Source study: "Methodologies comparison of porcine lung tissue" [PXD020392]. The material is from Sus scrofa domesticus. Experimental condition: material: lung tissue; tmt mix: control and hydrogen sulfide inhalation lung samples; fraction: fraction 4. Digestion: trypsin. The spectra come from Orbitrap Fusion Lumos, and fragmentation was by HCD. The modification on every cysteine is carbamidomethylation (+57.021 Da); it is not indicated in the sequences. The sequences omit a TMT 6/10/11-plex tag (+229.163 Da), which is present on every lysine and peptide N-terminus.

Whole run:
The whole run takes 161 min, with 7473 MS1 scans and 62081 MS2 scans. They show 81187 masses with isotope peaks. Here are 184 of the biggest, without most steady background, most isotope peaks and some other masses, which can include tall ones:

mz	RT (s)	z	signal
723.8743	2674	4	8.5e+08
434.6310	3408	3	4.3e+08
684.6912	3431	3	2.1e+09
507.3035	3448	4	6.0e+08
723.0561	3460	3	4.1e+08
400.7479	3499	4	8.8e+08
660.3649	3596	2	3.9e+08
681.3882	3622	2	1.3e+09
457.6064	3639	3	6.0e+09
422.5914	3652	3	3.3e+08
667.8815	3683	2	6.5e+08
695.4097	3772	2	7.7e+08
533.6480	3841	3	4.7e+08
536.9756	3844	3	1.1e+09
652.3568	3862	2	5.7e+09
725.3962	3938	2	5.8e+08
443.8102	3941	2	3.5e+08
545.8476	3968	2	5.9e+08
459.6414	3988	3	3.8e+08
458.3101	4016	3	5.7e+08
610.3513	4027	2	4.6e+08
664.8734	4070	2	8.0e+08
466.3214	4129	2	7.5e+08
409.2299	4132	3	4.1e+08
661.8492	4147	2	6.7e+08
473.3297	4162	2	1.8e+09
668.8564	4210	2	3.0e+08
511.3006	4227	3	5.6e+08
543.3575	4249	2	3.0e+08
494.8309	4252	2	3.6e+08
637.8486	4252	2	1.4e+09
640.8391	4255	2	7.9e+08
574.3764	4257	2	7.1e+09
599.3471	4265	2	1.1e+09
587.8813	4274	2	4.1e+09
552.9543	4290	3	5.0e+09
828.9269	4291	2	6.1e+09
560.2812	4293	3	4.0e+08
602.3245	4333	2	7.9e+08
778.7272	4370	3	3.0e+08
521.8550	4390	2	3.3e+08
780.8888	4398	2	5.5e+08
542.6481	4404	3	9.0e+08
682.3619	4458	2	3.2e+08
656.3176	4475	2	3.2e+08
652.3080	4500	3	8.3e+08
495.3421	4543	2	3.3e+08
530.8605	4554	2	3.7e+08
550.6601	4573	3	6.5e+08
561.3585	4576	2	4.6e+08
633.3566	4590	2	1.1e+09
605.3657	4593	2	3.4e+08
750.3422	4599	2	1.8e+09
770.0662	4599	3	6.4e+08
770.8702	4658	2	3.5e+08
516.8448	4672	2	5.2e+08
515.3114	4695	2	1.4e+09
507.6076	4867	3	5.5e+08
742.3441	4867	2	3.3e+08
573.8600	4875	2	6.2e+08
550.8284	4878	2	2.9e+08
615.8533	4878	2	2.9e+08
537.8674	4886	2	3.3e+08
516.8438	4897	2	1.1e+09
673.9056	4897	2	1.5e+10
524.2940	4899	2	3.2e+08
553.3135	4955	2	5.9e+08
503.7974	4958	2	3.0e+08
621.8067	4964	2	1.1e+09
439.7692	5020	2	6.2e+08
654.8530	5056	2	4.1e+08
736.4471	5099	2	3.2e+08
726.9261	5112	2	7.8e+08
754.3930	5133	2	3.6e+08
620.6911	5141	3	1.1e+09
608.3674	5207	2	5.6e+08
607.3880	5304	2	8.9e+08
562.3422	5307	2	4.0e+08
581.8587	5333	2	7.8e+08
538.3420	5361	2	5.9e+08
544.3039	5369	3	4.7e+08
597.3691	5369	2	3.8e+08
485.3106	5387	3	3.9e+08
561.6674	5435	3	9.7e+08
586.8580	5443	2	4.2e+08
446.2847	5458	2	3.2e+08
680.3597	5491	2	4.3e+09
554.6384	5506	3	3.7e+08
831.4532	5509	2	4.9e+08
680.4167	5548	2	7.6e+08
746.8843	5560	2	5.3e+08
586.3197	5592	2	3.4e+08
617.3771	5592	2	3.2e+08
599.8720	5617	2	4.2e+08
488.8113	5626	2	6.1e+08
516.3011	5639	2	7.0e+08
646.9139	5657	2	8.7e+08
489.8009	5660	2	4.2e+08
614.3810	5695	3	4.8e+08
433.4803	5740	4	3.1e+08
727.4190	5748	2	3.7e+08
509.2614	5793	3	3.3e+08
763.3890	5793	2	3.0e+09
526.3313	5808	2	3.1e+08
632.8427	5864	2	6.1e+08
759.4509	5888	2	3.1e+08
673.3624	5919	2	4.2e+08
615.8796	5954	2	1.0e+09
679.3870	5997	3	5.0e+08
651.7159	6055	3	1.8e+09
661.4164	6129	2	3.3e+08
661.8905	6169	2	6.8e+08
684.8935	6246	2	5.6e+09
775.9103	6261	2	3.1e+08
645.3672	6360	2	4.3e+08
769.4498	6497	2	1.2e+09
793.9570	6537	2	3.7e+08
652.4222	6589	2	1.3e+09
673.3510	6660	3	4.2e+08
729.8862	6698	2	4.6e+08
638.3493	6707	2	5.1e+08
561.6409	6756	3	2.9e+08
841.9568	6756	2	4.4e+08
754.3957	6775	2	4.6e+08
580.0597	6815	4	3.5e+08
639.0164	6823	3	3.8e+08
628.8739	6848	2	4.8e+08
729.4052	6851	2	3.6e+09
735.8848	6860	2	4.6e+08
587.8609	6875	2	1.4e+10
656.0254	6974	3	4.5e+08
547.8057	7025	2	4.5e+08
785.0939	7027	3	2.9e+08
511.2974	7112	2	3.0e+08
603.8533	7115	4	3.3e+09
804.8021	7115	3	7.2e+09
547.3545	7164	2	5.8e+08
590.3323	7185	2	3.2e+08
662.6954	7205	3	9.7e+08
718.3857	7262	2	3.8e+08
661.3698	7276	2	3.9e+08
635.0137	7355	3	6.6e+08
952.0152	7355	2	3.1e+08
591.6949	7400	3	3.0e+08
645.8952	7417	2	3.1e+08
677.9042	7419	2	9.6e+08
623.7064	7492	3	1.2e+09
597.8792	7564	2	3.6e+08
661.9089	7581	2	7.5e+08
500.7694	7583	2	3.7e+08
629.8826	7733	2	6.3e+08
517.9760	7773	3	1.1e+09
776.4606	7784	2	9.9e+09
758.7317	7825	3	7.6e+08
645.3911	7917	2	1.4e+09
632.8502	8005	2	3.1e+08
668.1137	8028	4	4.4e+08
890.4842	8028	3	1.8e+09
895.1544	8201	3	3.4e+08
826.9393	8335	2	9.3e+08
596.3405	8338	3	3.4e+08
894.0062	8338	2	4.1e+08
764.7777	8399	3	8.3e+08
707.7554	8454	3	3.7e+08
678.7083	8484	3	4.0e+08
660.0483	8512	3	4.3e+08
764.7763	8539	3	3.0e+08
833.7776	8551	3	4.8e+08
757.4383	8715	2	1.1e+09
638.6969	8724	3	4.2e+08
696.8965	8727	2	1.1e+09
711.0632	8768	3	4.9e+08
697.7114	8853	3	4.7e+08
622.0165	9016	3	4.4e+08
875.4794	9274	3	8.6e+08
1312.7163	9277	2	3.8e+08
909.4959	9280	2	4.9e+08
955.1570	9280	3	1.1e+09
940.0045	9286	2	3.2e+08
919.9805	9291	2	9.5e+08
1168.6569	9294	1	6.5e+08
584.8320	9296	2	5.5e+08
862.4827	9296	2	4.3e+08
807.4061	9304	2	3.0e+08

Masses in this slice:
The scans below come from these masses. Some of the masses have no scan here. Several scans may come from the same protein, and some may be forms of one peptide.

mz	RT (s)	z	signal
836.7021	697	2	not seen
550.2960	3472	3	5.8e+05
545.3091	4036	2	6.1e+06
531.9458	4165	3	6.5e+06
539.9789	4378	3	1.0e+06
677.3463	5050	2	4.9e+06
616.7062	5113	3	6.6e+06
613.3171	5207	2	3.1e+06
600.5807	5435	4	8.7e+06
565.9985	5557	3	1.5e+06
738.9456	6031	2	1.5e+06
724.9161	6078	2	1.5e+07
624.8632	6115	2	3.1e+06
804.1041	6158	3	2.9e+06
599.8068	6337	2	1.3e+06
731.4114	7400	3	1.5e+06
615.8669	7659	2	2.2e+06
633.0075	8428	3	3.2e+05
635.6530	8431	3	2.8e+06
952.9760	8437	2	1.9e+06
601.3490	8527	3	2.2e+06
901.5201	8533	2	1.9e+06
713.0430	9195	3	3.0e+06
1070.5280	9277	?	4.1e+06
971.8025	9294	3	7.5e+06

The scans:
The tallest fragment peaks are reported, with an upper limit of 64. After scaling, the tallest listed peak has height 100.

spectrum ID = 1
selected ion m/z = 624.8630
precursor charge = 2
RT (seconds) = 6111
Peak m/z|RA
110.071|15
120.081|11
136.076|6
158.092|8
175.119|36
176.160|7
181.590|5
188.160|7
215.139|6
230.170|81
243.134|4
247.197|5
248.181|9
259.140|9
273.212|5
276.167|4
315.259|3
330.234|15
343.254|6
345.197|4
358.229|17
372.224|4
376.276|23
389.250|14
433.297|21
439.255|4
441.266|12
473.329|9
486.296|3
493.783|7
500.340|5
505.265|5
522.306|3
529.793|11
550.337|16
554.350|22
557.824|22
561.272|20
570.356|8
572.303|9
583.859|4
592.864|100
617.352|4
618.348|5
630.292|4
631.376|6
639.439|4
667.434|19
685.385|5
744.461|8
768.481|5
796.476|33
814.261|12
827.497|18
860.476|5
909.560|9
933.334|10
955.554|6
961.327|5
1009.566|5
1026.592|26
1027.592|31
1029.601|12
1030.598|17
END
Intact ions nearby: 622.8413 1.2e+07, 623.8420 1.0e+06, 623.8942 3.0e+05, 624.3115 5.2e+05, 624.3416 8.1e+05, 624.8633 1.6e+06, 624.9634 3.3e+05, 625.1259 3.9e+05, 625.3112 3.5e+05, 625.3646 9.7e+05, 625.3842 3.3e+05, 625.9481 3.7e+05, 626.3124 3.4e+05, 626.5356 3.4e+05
Identified fragments:
m/z 175.12: y1
m/z 276.17: y2
m/z 389.25: y3
m/z 631.38: y5
m/z 744.46: y6
m/z 358.23: b1
m/z 505.27: b2
m/z 618.35: b3
m/z 860.48: b5
m/z 158.09: y1-NH3
m/z 259.14: y2-NH3
m/z 372.22: y3-NH3
m/z 827.50: y7-CH4SO
m/z 441.27: b2-CH4SO
m/z 554.35: b3-CH4SO
m/z 667.43: b4-CH4SO
m/z 796.48: b5-CH4SO
m/z 909.56: b6-CH4SO
m/z 955.55: b6-H2O
m/z 330.23: a1
m/z 592.86: parent-CH4SO++
m/z 230.17: intact tag
Likeliest peptide: QM[Oxidation]LLELTR, 0.99
Source protein: Bcl-2 Bcl-2 homology region 1-3 domain-containing protein (A0A8D0NLX7)

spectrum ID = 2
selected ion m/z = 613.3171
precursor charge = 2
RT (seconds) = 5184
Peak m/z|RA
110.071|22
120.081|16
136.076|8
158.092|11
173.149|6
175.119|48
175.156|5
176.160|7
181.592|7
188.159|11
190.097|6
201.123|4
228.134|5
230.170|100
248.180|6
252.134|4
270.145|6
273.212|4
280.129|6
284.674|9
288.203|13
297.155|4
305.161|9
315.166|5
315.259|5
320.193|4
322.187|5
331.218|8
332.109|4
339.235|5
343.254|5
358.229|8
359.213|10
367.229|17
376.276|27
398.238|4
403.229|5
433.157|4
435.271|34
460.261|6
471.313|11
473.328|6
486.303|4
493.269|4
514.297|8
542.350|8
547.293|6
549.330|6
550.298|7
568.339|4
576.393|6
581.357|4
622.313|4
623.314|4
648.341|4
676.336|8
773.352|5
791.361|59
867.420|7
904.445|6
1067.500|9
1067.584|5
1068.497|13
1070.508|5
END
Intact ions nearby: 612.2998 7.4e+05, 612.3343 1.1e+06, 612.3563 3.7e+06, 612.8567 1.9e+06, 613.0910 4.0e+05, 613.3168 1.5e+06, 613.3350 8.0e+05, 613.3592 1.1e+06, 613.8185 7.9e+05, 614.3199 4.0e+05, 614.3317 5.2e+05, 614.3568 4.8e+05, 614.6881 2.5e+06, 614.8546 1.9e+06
Identified fragments:
m/z 175.12: y1
m/z 322.19: y2
m/z 435.27: y3
m/z 550.30: y4
m/z 867.42: y7
m/z 359.21: b1
m/z 460.26: b2
m/z 547.29: b3
m/z 676.34: b4
m/z 791.36: b5
m/z 904.45: b6
m/z 158.09: y1-NH3
m/z 305.16: y2-NH3
m/z 773.35: b5-H2O
m/z 331.22: a1
m/z 648.34: a4
m/z 332.11: internal SED
m/z 433.16: internal TSED
m/z 120.08: F immonium
m/z 230.17: intact tag
Likeliest peptide: ETSEDLFR, 0.99
Source protein: HCLS1-binding protein 3 (HS1BP3, A0A8D0ZG00)

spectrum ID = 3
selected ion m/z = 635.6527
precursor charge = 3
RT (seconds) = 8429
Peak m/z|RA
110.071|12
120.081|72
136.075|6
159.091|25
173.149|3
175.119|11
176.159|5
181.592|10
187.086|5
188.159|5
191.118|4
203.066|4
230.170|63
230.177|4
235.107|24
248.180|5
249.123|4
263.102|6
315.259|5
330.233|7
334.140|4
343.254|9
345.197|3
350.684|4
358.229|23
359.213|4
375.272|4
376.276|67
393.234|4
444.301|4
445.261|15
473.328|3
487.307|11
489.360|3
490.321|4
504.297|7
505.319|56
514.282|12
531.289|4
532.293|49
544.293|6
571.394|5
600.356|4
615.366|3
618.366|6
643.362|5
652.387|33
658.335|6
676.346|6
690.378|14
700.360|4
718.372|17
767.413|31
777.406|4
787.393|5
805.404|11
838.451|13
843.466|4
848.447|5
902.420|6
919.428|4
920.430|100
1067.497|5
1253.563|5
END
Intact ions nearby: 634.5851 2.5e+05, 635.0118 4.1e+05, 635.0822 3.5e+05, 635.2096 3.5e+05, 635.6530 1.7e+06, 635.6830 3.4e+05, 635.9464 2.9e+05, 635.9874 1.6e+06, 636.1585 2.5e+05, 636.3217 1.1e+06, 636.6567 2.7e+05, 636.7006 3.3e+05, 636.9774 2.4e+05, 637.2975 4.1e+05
Identified fragments:
m/z 376.28: y1
m/z 505.32: y2
m/z 652.39: y3
m/z 767.41: y4
m/z 838.45: y5
m/z 358.23: b1
m/z 445.26: b2
m/z 532.29: b3
m/z 718.37: b4
m/z 805.40: b5
m/z 920.43: b6
m/z 1067.50: b7
m/z 1253.56: b9
m/z 487.31: y2-H2O
m/z 514.28: b3-H2O
m/z 700.36: b4-H2O
m/z 787.39: b5-H2O
m/z 902.42: b6-H2O
m/z 330.23: a1
m/z 504.30: a3
m/z 690.38: a4
m/z 777.41: a5
m/z 203.07: internal SD
m/z 235.11: internal DF-CO
m/z 263.10: internal DF
m/z 334.14: internal DFA
m/z 120.08: F immonium
m/z 159.09: W immonium
m/z 230.17: intact tag
Likeliest peptide: QSSWSDFADFEK, 0.99
Source protein: Polyunsaturated fatty acid 5-lipoxygenase (A0A480QV34)

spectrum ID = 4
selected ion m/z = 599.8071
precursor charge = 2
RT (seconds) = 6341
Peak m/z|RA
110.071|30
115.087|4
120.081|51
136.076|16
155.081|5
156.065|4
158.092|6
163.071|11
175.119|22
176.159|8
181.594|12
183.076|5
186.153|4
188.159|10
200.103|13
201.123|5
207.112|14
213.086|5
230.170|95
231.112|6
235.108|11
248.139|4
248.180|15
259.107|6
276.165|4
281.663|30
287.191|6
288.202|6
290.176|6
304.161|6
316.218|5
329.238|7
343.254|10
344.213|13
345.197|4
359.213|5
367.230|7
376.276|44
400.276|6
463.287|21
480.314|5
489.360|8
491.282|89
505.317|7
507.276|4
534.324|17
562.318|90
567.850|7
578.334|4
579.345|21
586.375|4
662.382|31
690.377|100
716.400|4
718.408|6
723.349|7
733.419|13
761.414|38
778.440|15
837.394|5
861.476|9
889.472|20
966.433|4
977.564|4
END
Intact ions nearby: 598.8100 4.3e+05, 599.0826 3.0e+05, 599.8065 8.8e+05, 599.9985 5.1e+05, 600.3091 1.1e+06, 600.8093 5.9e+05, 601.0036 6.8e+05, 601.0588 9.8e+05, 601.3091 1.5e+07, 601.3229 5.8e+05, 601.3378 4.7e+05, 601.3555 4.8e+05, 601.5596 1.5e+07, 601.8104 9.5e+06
Identified fragments:
m/z 163.07: y2
m/z 287.19: b1
m/z 344.21: b2
m/z 491.28: b3
m/z 562.32: b4
m/z 690.38: b5
m/z 761.41: b6
m/z 889.47: b7
m/z 837.39: y8-H2O
m/z 316.22: a2
m/z 463.29: a3
m/z 534.32: a4
m/z 662.38: a5
m/z 733.42: a6
m/z 861.48: a7
m/z 200.10: internal AQ
m/z 207.11: internal FS-CO
m/z 235.11: internal FS
m/z 120.08: F immonium
m/z 230.17: intact tag
Likeliest peptide: GGFAQAQFSG, 0.95
Source protein: Napsin-A (NAPSA, A0A8D1NRJ9)

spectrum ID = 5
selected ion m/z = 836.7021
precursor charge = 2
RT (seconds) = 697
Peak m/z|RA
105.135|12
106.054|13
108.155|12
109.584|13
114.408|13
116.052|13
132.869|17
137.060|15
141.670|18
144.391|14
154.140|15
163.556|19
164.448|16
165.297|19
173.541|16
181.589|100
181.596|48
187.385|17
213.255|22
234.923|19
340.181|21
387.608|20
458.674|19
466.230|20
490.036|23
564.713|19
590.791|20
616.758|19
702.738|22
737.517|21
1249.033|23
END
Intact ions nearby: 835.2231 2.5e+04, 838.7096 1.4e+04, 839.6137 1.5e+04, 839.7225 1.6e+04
Identified fragments: none made
Likeliest peptide: unknown

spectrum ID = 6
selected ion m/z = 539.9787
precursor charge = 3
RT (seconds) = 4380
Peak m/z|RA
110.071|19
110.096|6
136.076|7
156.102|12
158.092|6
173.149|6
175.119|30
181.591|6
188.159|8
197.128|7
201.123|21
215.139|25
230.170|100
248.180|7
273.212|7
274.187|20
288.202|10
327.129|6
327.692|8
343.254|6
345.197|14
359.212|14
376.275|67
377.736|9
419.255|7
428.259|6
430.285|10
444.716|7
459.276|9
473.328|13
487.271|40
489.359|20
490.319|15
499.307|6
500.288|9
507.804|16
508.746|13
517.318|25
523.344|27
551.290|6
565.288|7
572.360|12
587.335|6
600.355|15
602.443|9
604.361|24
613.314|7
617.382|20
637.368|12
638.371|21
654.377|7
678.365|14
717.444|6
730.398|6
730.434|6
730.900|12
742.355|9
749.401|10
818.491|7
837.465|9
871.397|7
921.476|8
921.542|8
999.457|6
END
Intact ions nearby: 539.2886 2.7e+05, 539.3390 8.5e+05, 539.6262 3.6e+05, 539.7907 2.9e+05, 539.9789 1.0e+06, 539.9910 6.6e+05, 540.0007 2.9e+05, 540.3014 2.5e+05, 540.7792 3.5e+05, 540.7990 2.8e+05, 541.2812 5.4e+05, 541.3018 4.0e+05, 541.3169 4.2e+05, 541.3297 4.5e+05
Identified fragments:
m/z 376.28: y1
m/z 489.36: y2
m/z 602.44: y3
m/z 637.37: y8++
m/z 345.20: b1
m/z 444.72: b5++
m/z 508.75: b6++
m/z 565.29: b7++
m/z 613.31: b3-NH3
m/z 742.36: b4-NH3
m/z 871.40: b5-NH3
m/z 999.46: b6-NH3
m/z 230.17: intact tag
Likeliest peptide: DEREEQLIK, 0.99
Source protein: CAP-Gly domain containing linker protein 1 (CLIP1, F1REW5)

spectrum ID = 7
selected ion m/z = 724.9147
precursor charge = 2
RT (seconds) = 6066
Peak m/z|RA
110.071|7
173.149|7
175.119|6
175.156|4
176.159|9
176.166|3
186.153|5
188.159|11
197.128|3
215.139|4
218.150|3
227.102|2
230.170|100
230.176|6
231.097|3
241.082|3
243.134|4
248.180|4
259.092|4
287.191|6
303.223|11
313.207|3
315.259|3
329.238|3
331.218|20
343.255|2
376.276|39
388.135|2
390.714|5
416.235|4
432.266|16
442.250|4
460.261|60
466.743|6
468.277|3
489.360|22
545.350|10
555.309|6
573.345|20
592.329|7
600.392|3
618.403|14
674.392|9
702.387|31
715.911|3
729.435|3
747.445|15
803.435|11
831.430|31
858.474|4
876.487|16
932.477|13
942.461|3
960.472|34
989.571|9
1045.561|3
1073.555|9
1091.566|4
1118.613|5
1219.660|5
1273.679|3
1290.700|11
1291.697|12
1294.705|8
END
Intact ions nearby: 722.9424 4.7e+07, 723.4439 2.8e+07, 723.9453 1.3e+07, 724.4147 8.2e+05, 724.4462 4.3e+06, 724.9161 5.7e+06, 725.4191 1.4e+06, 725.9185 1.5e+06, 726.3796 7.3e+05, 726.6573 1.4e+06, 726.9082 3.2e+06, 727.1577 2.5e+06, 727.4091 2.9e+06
Identified fragments:
m/z 376.28: y1
m/z 489.36: y2
m/z 618.40: y3
m/z 747.45: y4
m/z 876.49: y5
m/z 989.57: y6
m/z 1118.61: y7
m/z 331.22: b1
m/z 460.26: b2
m/z 573.35: b3
m/z 702.39: b4
m/z 831.43: b5
m/z 960.47: b6
m/z 1073.56: b7
m/z 600.39: y3-H2O
m/z 729.44: y4-H2O
m/z 858.47: y5-H2O
m/z 442.25: b2-H2O
m/z 942.46: b6-H2O
m/z 303.22: a1
m/z 432.27: a2
m/z 545.35: a3
m/z 674.39: a4
m/z 803.44: a5
m/z 932.48: a6
m/z 1045.56: a7
m/z 715.91: parent-H2O++
m/z 215.14: internal EI-CO
m/z 231.10: internal EE-CO
m/z 241.08: internal EE-H2O
m/z 243.13: internal EI
m/z 259.09: internal EE
m/z 388.14: internal EEE
m/z 230.17: intact tag
Likeliest peptide: TEIEEELK, 0.99
Source protein: Bcl-2 Bcl-2 homology region 1-3 domain-containing protein (A0A8D0NLX7)

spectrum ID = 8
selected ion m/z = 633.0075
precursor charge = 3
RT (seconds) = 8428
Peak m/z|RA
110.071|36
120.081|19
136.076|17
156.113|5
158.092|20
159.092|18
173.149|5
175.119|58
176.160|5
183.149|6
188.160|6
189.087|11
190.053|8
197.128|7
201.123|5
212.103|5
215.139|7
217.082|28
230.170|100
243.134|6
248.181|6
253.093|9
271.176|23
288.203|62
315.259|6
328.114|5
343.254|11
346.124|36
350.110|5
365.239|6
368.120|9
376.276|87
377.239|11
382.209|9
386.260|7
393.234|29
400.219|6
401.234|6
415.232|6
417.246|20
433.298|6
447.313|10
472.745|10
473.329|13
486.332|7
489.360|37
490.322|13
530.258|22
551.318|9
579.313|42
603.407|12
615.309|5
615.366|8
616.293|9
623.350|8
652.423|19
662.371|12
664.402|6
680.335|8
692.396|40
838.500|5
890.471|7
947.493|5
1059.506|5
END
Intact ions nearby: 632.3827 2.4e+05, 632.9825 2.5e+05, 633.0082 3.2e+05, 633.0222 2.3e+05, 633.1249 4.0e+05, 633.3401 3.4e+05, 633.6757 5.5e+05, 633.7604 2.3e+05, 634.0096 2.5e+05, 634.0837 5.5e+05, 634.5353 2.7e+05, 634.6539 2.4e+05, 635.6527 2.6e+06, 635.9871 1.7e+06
Identified fragments:
m/z 376.28: y1
m/z 489.36: y2
m/z 652.42: y3
m/z 838.50: y4
m/z 393.23: b1
m/z 579.31: b2
m/z 692.40: b3
m/z 415.23: b4++
m/z 472.75: b5++
m/z 1059.51: b6
m/z 530.26: b6++
m/z 365.24: a1
m/z 551.32: a2
m/z 664.40: a3
m/z 368.12: internal HDD
m/z 110.07: H immonium
m/z 136.08: Y immonium
m/z 159.09: W immonium
m/z 230.17: intact tag
Likeliest peptide: YWLHDDWYLK, 0.99
Source protein: Polyunsaturated fatty acid 5-lipoxygenase (A0A480QV34)

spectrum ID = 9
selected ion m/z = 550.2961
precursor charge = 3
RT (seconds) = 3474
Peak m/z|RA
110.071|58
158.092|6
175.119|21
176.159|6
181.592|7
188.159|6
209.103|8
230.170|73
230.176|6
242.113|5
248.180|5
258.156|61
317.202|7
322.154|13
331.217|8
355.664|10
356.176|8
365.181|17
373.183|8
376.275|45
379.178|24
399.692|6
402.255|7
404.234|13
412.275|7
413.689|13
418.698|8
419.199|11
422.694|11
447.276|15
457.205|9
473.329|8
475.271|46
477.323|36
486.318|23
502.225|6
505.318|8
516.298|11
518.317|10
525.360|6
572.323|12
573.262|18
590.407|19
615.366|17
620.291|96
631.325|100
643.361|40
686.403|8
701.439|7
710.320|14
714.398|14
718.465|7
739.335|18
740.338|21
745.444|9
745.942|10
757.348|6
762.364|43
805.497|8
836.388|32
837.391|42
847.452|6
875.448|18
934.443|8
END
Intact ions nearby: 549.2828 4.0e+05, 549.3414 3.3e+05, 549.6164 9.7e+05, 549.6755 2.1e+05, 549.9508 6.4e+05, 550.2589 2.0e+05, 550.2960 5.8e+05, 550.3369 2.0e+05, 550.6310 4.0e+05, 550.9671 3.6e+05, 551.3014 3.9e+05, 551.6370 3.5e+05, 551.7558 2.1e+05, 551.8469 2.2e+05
Identified fragments:
m/z 376.28: y1
m/z 477.32: y2
m/z 590.41: y3
m/z 718.47: y4
m/z 805.50: y5
m/z 620.29: b4
m/z 757.35: b5
m/z 379.18: b5++
m/z 422.69: b6++
m/z 701.44: y4-NH3
m/z 739.34: b5-H2O
m/z 413.69: b6-H2O++
m/z 457.21: b7-H2O++
m/z 110.07: H immonium
m/z 230.17: intact tag
Likeliest peptide: MSGDHSSQLTK, 0.98
Source protein: CAP-Gly domain containing linker protein 1 (CLIP1, F1REW5)

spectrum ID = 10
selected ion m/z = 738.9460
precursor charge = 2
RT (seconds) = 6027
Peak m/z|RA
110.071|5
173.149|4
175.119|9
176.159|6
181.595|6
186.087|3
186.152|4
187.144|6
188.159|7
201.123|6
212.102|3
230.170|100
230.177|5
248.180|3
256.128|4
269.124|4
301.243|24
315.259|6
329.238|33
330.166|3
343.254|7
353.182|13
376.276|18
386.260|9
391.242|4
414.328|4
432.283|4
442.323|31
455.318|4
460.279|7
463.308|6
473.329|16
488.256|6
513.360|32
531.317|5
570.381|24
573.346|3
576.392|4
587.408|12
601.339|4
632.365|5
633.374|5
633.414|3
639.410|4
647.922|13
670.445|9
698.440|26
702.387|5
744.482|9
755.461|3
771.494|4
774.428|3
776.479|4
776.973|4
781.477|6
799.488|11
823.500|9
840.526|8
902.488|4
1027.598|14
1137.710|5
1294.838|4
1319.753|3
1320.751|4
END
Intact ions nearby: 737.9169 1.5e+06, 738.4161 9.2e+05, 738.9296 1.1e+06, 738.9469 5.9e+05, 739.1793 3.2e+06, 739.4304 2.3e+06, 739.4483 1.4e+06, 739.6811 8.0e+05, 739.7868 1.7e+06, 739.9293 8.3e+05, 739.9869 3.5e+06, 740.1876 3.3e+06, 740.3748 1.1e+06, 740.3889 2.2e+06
Identified fragments:
m/z 376.28: y1
m/z 576.39: y3
m/z 744.48: y5
m/z 329.24: b1
m/z 460.28: b2
m/z 531.32: b3
m/z 632.37: b4
m/z 301.24: a1
m/z 432.28: a2
m/z 230.17: intact tag
Likeliest peptide: VMATTPASLK, 0.98
Source protein: CAP-Gly domain containing linker protein 1 (CLIP1, F1REW5)
Probable second peptide in the scan: VLAGQTLDINM[Oxidation]AGEPKPNRPK, 4+, precursor 738.93. Ions: b2 442.32, y2 473.33, b3 513.36, b4 570.38, b5 698.44, b6 799.49, y5 840.53, b8 1027.60, y7 1294.84

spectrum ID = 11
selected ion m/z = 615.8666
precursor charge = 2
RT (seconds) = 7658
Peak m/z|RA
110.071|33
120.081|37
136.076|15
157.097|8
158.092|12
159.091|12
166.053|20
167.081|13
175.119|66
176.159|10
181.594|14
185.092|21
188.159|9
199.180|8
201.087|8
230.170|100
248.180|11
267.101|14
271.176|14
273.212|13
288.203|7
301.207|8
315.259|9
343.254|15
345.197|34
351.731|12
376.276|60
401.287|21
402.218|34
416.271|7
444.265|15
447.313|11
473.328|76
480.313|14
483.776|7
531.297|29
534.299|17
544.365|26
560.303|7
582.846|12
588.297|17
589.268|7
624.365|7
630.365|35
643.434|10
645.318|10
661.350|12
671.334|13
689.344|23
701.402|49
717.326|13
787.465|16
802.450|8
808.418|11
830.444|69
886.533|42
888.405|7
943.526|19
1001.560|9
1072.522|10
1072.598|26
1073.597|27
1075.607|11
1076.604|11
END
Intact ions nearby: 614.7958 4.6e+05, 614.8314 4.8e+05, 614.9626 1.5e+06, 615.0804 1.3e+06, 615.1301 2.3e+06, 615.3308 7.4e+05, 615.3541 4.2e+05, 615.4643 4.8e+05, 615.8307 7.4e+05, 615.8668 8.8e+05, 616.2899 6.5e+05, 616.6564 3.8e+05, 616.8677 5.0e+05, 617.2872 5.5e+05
Identified fragments:
m/z 175.12: y1
m/z 288.20: y2
m/z 401.29: y3
m/z 787.47: y7
m/z 886.53: y8
m/z 345.20: b1
m/z 444.27: b2
m/z 531.30: b3
m/z 630.37: b4
m/z 701.40: b5
m/z 830.44: b6
m/z 943.53: b7
m/z 158.09: y1-NH3
m/z 271.18: y2-NH3
m/z 416.27: a2
m/z 802.45: a6
m/z 230.17: intact tag
Likeliest peptide: DVSVAELLR, 0.99
Source protein: DNA-directed RNA polymerase III subunit RPC4 (A0A8D1KW13)

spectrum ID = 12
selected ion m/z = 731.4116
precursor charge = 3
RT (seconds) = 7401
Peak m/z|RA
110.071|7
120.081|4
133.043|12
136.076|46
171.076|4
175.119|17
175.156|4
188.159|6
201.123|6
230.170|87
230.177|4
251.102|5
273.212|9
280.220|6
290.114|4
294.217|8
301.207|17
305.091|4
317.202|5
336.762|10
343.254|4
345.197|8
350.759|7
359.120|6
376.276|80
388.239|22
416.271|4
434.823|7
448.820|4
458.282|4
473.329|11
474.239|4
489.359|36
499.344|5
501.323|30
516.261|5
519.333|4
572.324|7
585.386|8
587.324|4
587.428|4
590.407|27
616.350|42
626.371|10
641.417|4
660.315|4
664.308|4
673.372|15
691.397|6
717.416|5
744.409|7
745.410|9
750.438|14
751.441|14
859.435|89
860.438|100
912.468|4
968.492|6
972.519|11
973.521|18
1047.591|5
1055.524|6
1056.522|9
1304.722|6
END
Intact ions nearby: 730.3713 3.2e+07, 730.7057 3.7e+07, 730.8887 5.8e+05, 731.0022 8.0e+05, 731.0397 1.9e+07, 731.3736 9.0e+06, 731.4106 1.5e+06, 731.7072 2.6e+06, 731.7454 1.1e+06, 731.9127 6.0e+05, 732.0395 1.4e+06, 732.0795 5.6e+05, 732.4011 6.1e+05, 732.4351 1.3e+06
Identified fragments:
m/z 175.12: y1
m/z 664.31: y5
m/z 587.43: b1
m/z 294.22: b1++
m/z 350.76: b2++
m/z 448.82: b4++
m/z 499.34: b5++
m/z 585.39: b7++
m/z 133.04: C(cam) immonium
m/z 230.17: intact tag
Likeliest peptide: KLPVTTAMVECSLER, 0.90
Source protein: Polyunsaturated fatty acid 5-lipoxygenase (A0A480QV34)

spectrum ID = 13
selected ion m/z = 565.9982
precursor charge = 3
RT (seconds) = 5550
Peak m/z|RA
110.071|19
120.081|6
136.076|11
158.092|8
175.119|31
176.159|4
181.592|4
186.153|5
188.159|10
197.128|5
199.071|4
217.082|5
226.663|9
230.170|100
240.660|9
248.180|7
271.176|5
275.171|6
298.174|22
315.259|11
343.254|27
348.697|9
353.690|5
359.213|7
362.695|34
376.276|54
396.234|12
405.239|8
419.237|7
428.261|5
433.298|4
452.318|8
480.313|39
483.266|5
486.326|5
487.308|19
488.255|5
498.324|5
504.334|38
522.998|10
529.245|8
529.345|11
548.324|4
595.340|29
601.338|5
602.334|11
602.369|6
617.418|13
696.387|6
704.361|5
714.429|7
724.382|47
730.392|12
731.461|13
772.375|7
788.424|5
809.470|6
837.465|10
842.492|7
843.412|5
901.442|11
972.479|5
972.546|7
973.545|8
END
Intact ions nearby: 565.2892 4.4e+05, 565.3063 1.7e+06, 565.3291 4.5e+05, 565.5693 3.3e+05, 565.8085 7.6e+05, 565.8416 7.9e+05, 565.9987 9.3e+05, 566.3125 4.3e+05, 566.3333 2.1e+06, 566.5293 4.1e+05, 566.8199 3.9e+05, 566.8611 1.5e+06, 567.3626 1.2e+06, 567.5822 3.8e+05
Identified fragments:
m/z 376.28: y1
m/z 504.33: y2
m/z 617.42: y3
m/z 731.46: y4
m/z 724.38: b4
m/z 362.70: b4++
m/z 837.47: b5
m/z 419.24: b5++
m/z 483.27: b6++
m/z 486.33: y2-H2O
m/z 487.31: y2-NH3
m/z 714.43: y4-NH3
m/z 842.49: y5-NH3
m/z 353.69: b4-H2O++
m/z 696.39: a4
m/z 809.47: a5
m/z 110.07: H immonium
m/z 230.17: intact tag
Likeliest peptide: HEEVLQNLQK, 0.75; HEVELQNLQK, 0.25
Two adjacent residues could be the other way round.
Source protein: CAP-Gly domain containing linker protein 1 (CLIP1, F1REW5), if the peptide is right

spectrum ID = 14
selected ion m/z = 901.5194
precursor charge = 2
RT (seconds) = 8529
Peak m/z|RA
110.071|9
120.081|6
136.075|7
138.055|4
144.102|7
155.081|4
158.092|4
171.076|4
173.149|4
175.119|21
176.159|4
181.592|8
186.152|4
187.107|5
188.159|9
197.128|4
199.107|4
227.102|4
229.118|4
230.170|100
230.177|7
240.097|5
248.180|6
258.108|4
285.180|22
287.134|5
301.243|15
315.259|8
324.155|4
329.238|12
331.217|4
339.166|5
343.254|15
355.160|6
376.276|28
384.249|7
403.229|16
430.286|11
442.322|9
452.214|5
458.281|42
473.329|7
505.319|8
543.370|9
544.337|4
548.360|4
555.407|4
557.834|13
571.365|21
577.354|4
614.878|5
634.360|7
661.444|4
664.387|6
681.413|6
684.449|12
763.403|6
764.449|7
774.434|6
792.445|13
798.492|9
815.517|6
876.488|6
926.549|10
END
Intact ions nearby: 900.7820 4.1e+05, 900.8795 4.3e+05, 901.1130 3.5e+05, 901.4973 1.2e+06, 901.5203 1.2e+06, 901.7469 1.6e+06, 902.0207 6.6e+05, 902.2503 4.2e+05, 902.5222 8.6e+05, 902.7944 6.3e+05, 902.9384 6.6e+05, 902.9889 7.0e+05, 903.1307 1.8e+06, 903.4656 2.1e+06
Identified fragments:
m/z 376.28: y1
m/z 505.32: y2
m/z 634.36: y3
m/z 763.40: y4
m/z 876.49: y5
m/z 329.24: b1
m/z 458.28: b2
m/z 571.37: b3
m/z 684.45: b4
m/z 798.49: b5
m/z 926.55: b6
m/z 301.24: a1
m/z 430.29: a2
m/z 543.37: a3
m/z 230.17: intact tag
Likeliest peptide: VELLNQLEEEK, 0.99
Source protein: CAP-Gly domain containing linker protein 1 (CLIP1, F1REW5)

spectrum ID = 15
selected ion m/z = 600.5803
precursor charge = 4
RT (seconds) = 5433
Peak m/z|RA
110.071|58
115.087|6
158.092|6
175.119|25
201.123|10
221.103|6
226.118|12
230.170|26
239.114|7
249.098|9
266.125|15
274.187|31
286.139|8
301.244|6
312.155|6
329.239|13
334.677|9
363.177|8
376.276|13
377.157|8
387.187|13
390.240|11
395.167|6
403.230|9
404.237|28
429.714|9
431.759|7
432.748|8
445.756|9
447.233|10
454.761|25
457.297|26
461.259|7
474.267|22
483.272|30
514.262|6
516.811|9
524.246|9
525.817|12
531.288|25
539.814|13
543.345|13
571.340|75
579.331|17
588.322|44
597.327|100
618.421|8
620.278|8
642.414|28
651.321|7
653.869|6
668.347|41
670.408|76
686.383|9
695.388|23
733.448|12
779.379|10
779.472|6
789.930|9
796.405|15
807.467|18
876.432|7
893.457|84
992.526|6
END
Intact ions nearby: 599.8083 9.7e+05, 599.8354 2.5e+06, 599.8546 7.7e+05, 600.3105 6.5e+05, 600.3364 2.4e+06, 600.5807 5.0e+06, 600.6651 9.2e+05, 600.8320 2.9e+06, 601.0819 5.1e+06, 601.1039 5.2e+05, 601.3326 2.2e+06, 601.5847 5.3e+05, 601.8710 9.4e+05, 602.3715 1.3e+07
Identified fragments:
m/z 175.12: y1
m/z 274.19: y2
m/z 403.23: y3
m/z 531.29: y4
m/z 668.35: y5
m/z 334.68: y5++
m/z 796.41: y6
m/z 893.46: y7
m/z 447.23: y7++
m/z 992.53: y8
m/z 329.24: b1
m/z 457.30: b2
m/z 571.34: b3
m/z 670.41: b4
m/z 807.47: b5
m/z 404.24: b5++
m/z 454.76: b6++
m/z 483.27: b7++
m/z 539.81: b8++
m/z 597.33: b9++
m/z 653.87: b10++
m/z 158.09: y1-NH3
m/z 514.26: y4-NH3
m/z 651.32: y5-NH3
m/z 779.38: y6-NH3
m/z 876.43: y7-NH3
m/z 445.76: b6-H2O++
m/z 474.27: b7-H2O++
m/z 588.32: b9-H2O++
m/z 695.39: b11-H2O++
m/z 301.24: a1
m/z 543.35: a3
m/z 642.41: a4
m/z 779.47: a5
m/z 201.12: internal TV
m/z 221.10: internal HT-H2O
m/z 226.12: internal PQ
m/z 239.11: internal HT
m/z 266.13: internal QH
m/z 286.14: internal GLD
m/z 363.18: internal PQH
m/z 377.16: internal HQE-H2O
m/z 387.19: internal TGLD
m/z 395.17: internal HQE
m/z 620.28: internal PQHQE
m/z 110.07: H immonium
m/z 230.17: intact tag
Likeliest peptide: VQNVHTGLDLTVPQHQEVR, 0.99
Source protein: HCLS1-binding protein 3 (HS1BP3, A0A8D0ZG00)

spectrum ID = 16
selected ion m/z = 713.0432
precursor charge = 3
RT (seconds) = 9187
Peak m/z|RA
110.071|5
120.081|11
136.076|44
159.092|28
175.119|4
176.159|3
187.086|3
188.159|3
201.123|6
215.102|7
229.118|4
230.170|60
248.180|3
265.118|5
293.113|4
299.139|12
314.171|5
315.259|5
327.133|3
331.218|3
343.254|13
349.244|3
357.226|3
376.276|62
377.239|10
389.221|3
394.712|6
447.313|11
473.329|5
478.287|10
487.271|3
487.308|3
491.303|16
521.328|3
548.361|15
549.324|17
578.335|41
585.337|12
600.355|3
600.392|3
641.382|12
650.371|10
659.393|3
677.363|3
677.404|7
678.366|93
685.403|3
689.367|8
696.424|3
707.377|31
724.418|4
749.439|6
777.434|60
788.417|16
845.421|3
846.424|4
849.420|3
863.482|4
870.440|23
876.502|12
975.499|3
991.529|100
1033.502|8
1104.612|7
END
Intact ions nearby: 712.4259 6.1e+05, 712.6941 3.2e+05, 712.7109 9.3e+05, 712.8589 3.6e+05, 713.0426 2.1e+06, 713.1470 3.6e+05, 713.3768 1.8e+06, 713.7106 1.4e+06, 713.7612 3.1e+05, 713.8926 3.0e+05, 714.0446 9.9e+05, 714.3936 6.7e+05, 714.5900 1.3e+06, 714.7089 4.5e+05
Identified fragments:
m/z 376.28: y1
m/z 491.30: y2
m/z 578.34: y3
m/z 707.38: y4
m/z 870.44: y5
m/z 1033.50: y6
m/z 377.24: b1
m/z 478.29: b2
m/z 549.32: b3
m/z 678.37: b4
m/z 777.43: b5
m/z 876.50: b6
m/z 991.53: b7
m/z 1104.61: b8
m/z 689.37: y4-H2O
m/z 349.24: a1
m/z 521.33: a3
m/z 650.37: a4
m/z 749.44: a5
m/z 201.12: internal EV-CO
m/z 215.10: internal VD
m/z 229.12: internal EV
m/z 265.12: internal YE-CO
m/z 293.11: internal YE
m/z 299.14: internal YY-CO
m/z 314.17: internal VVD
m/z 327.13: internal YY
m/z 120.08: F immonium
m/z 136.08: Y immonium
m/z 230.17: intact tag
Likeliest peptide: FTAEVVDIYYESDK, 0.99
Source protein: Polyunsaturated fatty acid 5-lipoxygenase (A0A480QV34)

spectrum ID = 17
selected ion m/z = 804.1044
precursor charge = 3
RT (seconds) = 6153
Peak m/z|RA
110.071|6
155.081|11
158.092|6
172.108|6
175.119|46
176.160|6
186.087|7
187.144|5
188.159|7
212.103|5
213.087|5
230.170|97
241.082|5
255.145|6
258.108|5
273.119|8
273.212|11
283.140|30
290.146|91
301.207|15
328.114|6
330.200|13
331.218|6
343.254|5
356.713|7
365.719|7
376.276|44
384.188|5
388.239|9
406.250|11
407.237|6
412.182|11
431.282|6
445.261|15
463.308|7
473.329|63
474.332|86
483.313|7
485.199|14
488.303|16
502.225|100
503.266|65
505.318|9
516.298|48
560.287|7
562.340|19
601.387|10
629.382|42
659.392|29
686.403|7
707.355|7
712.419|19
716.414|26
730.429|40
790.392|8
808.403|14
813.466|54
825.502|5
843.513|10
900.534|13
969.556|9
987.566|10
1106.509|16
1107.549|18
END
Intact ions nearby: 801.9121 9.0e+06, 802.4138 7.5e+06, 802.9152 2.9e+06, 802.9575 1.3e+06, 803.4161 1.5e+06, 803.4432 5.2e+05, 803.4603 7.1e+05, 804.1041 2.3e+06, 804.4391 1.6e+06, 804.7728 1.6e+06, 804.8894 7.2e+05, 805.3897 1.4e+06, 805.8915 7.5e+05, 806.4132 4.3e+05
Identified fragments:
m/z 376.28: y1
m/z 505.32: y2
m/z 562.34: y3
m/z 659.39: y4
m/z 330.20: y4++
m/z 716.41: y5
m/z 813.47: y6
m/z 407.24: y6++
m/z 331.22: b1
m/z 445.26: b2
m/z 516.30: b3
m/z 629.38: b4
m/z 730.43: b5
m/z 843.51: b6
m/z 900.53: b7
m/z 987.57: b8
m/z 712.42: b5-H2O
m/z 825.50: b6-H2O
m/z 969.56: b8-H2O
m/z 488.30: a3
m/z 601.39: a4
m/z 212.10: internal GPG
m/z 283.14: internal QPG
m/z 384.19: internal SAQP
m/z 412.18: internal PGQE
m/z 230.17: intact tag
Likeliest peptide: TNAITLGSAQPGQEPGPGEK, 0.99
Source protein: Ras-related protein Rab-25 (RAB25, A0A8D1TGJ8)

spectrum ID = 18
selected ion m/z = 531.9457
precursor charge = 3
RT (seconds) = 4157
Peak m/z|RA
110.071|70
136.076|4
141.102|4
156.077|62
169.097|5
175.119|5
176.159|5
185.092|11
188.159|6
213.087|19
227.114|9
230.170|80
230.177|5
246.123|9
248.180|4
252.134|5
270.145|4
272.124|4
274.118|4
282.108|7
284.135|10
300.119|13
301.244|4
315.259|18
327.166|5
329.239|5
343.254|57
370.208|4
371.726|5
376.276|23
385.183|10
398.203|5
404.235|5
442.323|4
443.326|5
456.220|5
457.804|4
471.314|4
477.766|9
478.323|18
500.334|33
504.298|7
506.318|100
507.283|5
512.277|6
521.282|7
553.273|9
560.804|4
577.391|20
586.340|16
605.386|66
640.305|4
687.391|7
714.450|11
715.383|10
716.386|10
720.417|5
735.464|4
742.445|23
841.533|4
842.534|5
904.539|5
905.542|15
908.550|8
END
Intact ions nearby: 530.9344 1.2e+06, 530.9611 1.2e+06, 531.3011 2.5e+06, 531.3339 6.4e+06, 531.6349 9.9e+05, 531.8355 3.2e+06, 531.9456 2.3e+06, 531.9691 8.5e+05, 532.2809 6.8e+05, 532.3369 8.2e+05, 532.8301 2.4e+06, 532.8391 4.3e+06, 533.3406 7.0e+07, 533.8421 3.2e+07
Identified fragments:
m/z 156.08: y1
m/z 227.11: y2
m/z 284.14: y3
m/z 385.18: y4
m/z 456.22: y5
m/z 553.27: y6
m/z 640.31: y7
m/z 343.25: b1
m/z 506.32: b2
m/z 605.39: b3
m/z 742.45: b4
m/z 371.73: b4++
m/z 477.77: b6++
m/z 521.28: b7++
m/z 512.28: b7-H2O++
m/z 560.80: b8-H2O++
m/z 315.26: a1
m/z 478.32: a2
m/z 577.39: a3
m/z 714.45: a4
m/z 141.10: internal PA-CO
m/z 169.10: internal PA
m/z 185.09: internal SP
m/z 213.09: internal PD
m/z 252.13: internal PAT-H2O
m/z 270.15: internal PAT
m/z 282.11: internal PDS-H2O
m/z 300.12: internal PDS
m/z 327.17: internal PATG
m/z 398.20: internal PATGA
m/z 110.07: H immonium
m/z 136.08: Y immonium
m/z 230.17: intact tag
Likeliest peptide: LYVHPDSPATGAH, 0.99
Source protein: T-box transcription factor 4 (TBX4, A0A4X1SUF9)

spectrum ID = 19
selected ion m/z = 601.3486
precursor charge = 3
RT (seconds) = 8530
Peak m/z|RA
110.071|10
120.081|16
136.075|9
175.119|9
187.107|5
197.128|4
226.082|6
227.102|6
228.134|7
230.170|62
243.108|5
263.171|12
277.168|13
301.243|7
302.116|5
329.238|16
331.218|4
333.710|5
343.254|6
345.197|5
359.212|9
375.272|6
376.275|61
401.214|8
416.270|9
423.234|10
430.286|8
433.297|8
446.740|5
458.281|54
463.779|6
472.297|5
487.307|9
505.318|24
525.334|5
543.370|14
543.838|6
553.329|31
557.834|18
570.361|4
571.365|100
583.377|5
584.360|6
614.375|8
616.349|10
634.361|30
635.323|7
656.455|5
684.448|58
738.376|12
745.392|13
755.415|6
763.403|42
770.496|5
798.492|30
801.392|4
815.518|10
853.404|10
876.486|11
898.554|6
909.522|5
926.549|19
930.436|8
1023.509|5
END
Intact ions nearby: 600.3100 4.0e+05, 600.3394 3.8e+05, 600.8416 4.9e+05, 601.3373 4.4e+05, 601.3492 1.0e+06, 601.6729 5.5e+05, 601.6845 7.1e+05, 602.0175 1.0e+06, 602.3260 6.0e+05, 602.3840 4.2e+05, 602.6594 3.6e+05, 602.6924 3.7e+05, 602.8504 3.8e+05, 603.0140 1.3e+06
Same neutral mass as scan 14, at another charge and at about the same time. Recurring here: that scan's b4, b5, b6, y1, y2, y3, y4 and y5.
Identified fragments:
m/z 376.28: y1
m/z 505.32: y2
m/z 634.36: y3
m/z 763.40: y4
m/z 876.49: y5
m/z 329.24: b1
m/z 458.28: b2
m/z 571.37: b3
m/z 684.45: b4
m/z 798.49: b5
m/z 926.55: b6
m/z 487.31: y2-H2O
m/z 616.35: y3-H2O
m/z 745.39: y4-H2O
m/z 909.52: b6-NH3
m/z 301.24: a1
m/z 430.29: a2
m/z 543.37: a3
m/z 656.46: a4
m/z 770.50: a5
m/z 898.55: a6
m/z 228.13: internal LN
m/z 243.11: internal NQ
m/z 230.17: intact tag
Likeliest peptide: VELLNQLEEEK, 0.99
Source protein: CAP-Gly domain containing linker protein 1 (CLIP1, F1REW5)

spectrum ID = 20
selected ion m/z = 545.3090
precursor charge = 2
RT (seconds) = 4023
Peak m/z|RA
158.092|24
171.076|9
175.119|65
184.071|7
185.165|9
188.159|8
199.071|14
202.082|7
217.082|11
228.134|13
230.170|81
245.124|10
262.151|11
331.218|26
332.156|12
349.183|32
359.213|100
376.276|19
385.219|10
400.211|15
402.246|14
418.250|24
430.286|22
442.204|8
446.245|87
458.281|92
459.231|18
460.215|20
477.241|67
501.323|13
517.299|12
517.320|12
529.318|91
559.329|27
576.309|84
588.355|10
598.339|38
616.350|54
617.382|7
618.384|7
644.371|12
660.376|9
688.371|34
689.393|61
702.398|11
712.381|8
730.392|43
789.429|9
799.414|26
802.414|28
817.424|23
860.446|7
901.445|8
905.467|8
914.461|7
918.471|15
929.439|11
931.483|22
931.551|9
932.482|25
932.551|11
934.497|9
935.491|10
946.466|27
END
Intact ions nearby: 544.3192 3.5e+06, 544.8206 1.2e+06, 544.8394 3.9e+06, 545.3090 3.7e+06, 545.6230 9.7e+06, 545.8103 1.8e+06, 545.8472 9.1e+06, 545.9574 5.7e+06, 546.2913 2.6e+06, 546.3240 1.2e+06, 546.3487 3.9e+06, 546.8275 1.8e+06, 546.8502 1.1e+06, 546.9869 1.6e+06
Identified fragments:
m/z 175.12: y1
m/z 402.25: y3
m/z 644.37: y5
m/z 446.25: b2
m/z 559.33: b3
m/z 688.37: b4
m/z 802.41: b5
m/z 158.09: y1-NH3
m/z 385.22: y3-NH3
m/z 418.25: a2
m/z 660.38: a4
m/z 230.17: intact tag
Likeliest peptide: SEIENLR, 0.95
Source protein: CAP-Gly domain containing linker protein 1 (CLIP1, F1REW5)
Probable second peptide in the scan: EVASNSELVQSSR, 3+, precursor 545.62. Ions: y2 262.15, y3 349.18, b2 458.28, y4 477.24, b3 529.32, y5 576.31, b4 616.35, y6 689.39, b5 730.39, b6 817.42, y8 905.47, b7 946.47

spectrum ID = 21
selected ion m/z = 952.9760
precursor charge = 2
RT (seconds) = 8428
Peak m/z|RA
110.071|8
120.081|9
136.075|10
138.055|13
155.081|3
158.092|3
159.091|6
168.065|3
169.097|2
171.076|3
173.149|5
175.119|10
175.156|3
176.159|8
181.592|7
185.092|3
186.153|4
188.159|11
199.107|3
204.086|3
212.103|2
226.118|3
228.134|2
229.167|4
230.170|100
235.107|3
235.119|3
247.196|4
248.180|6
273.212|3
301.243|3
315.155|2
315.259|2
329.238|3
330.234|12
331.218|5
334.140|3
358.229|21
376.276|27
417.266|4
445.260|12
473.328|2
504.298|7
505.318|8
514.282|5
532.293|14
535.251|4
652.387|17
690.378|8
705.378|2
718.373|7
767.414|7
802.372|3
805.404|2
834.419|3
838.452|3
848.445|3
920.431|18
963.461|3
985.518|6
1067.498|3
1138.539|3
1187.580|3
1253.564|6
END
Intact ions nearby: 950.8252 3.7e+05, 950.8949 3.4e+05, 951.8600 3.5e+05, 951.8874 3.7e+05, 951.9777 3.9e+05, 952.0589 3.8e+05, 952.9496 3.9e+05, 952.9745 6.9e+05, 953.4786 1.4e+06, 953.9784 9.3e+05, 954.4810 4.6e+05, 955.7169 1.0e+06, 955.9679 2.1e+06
The same neutral mass as scan 3, at another charge and at about the same time. Shared peaks include scan 3's b6, b7, b9, y1, y2, y3, y4 and y5.
Identified fragments:
m/z 376.28: y1
m/z 505.32: y2
m/z 652.39: y3
m/z 767.41: y4
m/z 838.45: y5
m/z 985.52: y6
m/z 1187.58: y8
m/z 358.23: b1
m/z 445.26: b2
m/z 532.29: b3
m/z 718.37: b4
m/z 805.40: b5
m/z 920.43: b6
m/z 1067.50: b7
m/z 1138.54: b8
m/z 1253.56: b9
m/z 514.28: b3-H2O
m/z 330.23: a1
m/z 417.27: a2
m/z 504.30: a3
m/z 690.38: a4
m/z 334.14: internal DFA
m/z 120.08: F immonium
m/z 159.09: W immonium
m/z 230.17: intact tag
Likeliest peptide: QSSWSDFADFEK, 0.99
Source protein: Polyunsaturated fatty acid 5-lipoxygenase (A0A480QV34)

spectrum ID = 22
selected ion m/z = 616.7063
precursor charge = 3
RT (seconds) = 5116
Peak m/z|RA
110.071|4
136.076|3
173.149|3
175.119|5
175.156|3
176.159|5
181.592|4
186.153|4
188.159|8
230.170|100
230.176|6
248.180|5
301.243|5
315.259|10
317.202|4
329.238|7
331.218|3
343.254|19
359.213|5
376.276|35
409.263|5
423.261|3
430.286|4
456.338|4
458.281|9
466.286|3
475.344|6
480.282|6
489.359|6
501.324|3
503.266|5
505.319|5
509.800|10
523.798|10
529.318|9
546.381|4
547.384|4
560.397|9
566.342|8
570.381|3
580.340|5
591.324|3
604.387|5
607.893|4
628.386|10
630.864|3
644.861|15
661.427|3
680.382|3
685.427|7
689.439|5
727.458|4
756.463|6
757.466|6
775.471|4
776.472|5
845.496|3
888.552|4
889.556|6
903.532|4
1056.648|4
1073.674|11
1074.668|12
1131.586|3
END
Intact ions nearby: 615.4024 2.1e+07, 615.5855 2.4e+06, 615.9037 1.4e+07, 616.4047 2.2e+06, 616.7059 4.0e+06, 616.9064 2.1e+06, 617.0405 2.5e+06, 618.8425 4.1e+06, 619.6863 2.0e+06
Identified fragments:
m/z 376.28: y1
m/z 489.36: y2
m/z 560.40: y3
m/z 689.44: y4
m/z 889.56: y6
m/z 359.21: b1
m/z 423.26: b3++
m/z 480.28: b4++
m/z 523.80: b5++
m/z 580.34: b6++
m/z 644.86: b7++
m/z 680.38: b8++
m/z 331.22: a1
m/z 230.17: intact tag
Likeliest peptide: EKENSLEAIK, 0.99
Source protein: CAP-Gly domain containing linker protein 1 (CLIP1, F1REW5)
Probable second peptide in the scan: VEAVVEK, 2+, precursor 616.39. Ions: b2 458.28, y2 505.32, b3 529.32, y3 604.39, b4 628.39, b5 727.46, y6 903.53

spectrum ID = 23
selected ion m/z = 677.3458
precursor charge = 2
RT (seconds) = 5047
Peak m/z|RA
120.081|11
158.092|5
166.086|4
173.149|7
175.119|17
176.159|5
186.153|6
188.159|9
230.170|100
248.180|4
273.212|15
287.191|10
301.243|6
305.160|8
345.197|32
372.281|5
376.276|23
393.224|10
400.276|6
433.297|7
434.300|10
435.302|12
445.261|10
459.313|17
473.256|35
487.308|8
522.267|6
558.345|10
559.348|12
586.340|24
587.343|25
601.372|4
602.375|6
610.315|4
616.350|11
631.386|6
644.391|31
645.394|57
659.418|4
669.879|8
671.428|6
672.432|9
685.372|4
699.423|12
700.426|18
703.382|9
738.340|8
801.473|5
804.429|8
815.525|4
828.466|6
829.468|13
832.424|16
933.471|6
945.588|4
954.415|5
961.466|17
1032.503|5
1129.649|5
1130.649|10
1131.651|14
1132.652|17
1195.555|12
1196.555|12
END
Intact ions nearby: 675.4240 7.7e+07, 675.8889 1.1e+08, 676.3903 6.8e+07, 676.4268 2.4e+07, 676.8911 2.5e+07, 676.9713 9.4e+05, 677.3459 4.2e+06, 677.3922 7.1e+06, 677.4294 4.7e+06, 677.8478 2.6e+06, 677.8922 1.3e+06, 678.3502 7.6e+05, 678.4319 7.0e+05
Identified fragments:
m/z 175.12: y1
m/z 393.22: y3
m/z 522.27: y4
m/z 738.34: y6
m/z 954.42: y8
m/z 287.19: b1
m/z 400.28: b2
m/z 487.31: b3
m/z 616.35: b4
m/z 703.38: b5
m/z 832.42: b6
m/z 961.47: b7
m/z 1032.50: b8
m/z 158.09: y1-NH3
m/z 305.16: y2-NH3
m/z 685.37: b5-H2O
m/z 372.28: a2
m/z 459.31: a3
m/z 804.43: a6
m/z 933.47: a7
m/z 120.08: F immonium
m/z 230.17: intact tag
Likeliest peptide: GLSESEEAFR, 0.99
Source protein: T-box transcription factor 4 (TBX4, A0A4X1SUF9)

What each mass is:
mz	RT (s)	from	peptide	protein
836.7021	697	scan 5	unlabelled	-
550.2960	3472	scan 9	MSGDHSSQLTK	CLIP1
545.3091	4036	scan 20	SEIENLR	CLIP1
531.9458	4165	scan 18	LYVHPDSPATGAH	TBX4
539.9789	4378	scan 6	DEREEQLIK	CLIP1
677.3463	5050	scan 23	GLSESEEAFR	TBX4
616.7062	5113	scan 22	EKENSLEAIK	CLIP1
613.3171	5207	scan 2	ETSEDLFR	HS1BP3
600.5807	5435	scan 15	VQNVHTGLDLTVPQHQEVR	HS1BP3
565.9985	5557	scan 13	HEEVLQNLQK (uncertain)	CLIP1, if the peptide is right
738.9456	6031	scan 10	VMATTPASLK	CLIP1
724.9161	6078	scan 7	TEIEEELK	Bcl-2 Bcl-2 homology region 1-3 domain-containing protein (A0A8D0NLX7)
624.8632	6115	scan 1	QM[Oxidation]LLELTR	Bcl-2 Bcl-2 homology region 1-3 domain-containing protein (A0A8D0NLX7)
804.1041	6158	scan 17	TNAITLGSAQPGQEPGPGEK	RAB25
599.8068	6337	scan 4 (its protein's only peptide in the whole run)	GGFAQAQFSG	NAPSA (rests on one peptide)
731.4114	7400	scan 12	KLPVTTAMVECSLER	Polyunsaturated fatty acid 5-lipoxygenase (A0A480QV34)
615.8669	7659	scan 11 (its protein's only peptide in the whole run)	DVSVAELLR	DNA-directed RNA polymerase III subunit RPC4 (A0A8D1KW13) (rests on one peptide)
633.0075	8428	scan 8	YWLHDDWYLK	Polyunsaturated fatty acid 5-lipoxygenase (A0A480QV34)
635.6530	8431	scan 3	QSSWSDFADFEK	Polyunsaturated fatty acid 5-lipoxygenase (A0A480QV34)
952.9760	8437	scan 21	QSSWSDFADFEK	Polyunsaturated fatty acid 5-lipoxygenase (A0A480QV34)
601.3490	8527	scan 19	VELLNQLEEEK	CLIP1
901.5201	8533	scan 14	VELLNQLEEEK	CLIP1
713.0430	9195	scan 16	FTAEVVDIYYESDK	Polyunsaturated fatty acid 5-lipoxygenase (A0A480QV34)
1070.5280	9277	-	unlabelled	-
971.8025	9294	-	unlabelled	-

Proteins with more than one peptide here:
- Scans 1 and 7: 2 peptides of Bcl-2 Bcl-2 homology region 1-3 domain-containing protein (A0A8D0NLX7). These scans cover residues 60-67 and 181-188 of its 484 residues.
- Scans 2 and 15: 2 peptides of HCLS1-binding protein 3 (HS1BP3, A0A8D0ZG00). These scans cover residues 34-52 and 325-332 of its 421 residues.
- Scans 3, 8, 12, 16 and 21: 4 peptides of Polyunsaturated fatty acid 5-lipoxygenase (A0A480QV34). These scans cover residues 75-84, 199-210, 255-269 and 485-498 of its 674 residues.
- Scans 6, 9, 10, 14, 19, 20 and 22: 6 peptides of CAP-Gly domain containing linker protein 1 (CLIP1, F1REW5). These scans cover residues 298-307, 424-434, 704-713, 787-793, 912-920 and 935-945 of its 2193 residues. Scan 13 may belong here too.
- Scans 18 and 23: 2 peptides of T-box transcription factor 4 (TBX4, A0A4X1SUF9). These scans cover residues 6-15 and 151-163 of its 552 residues.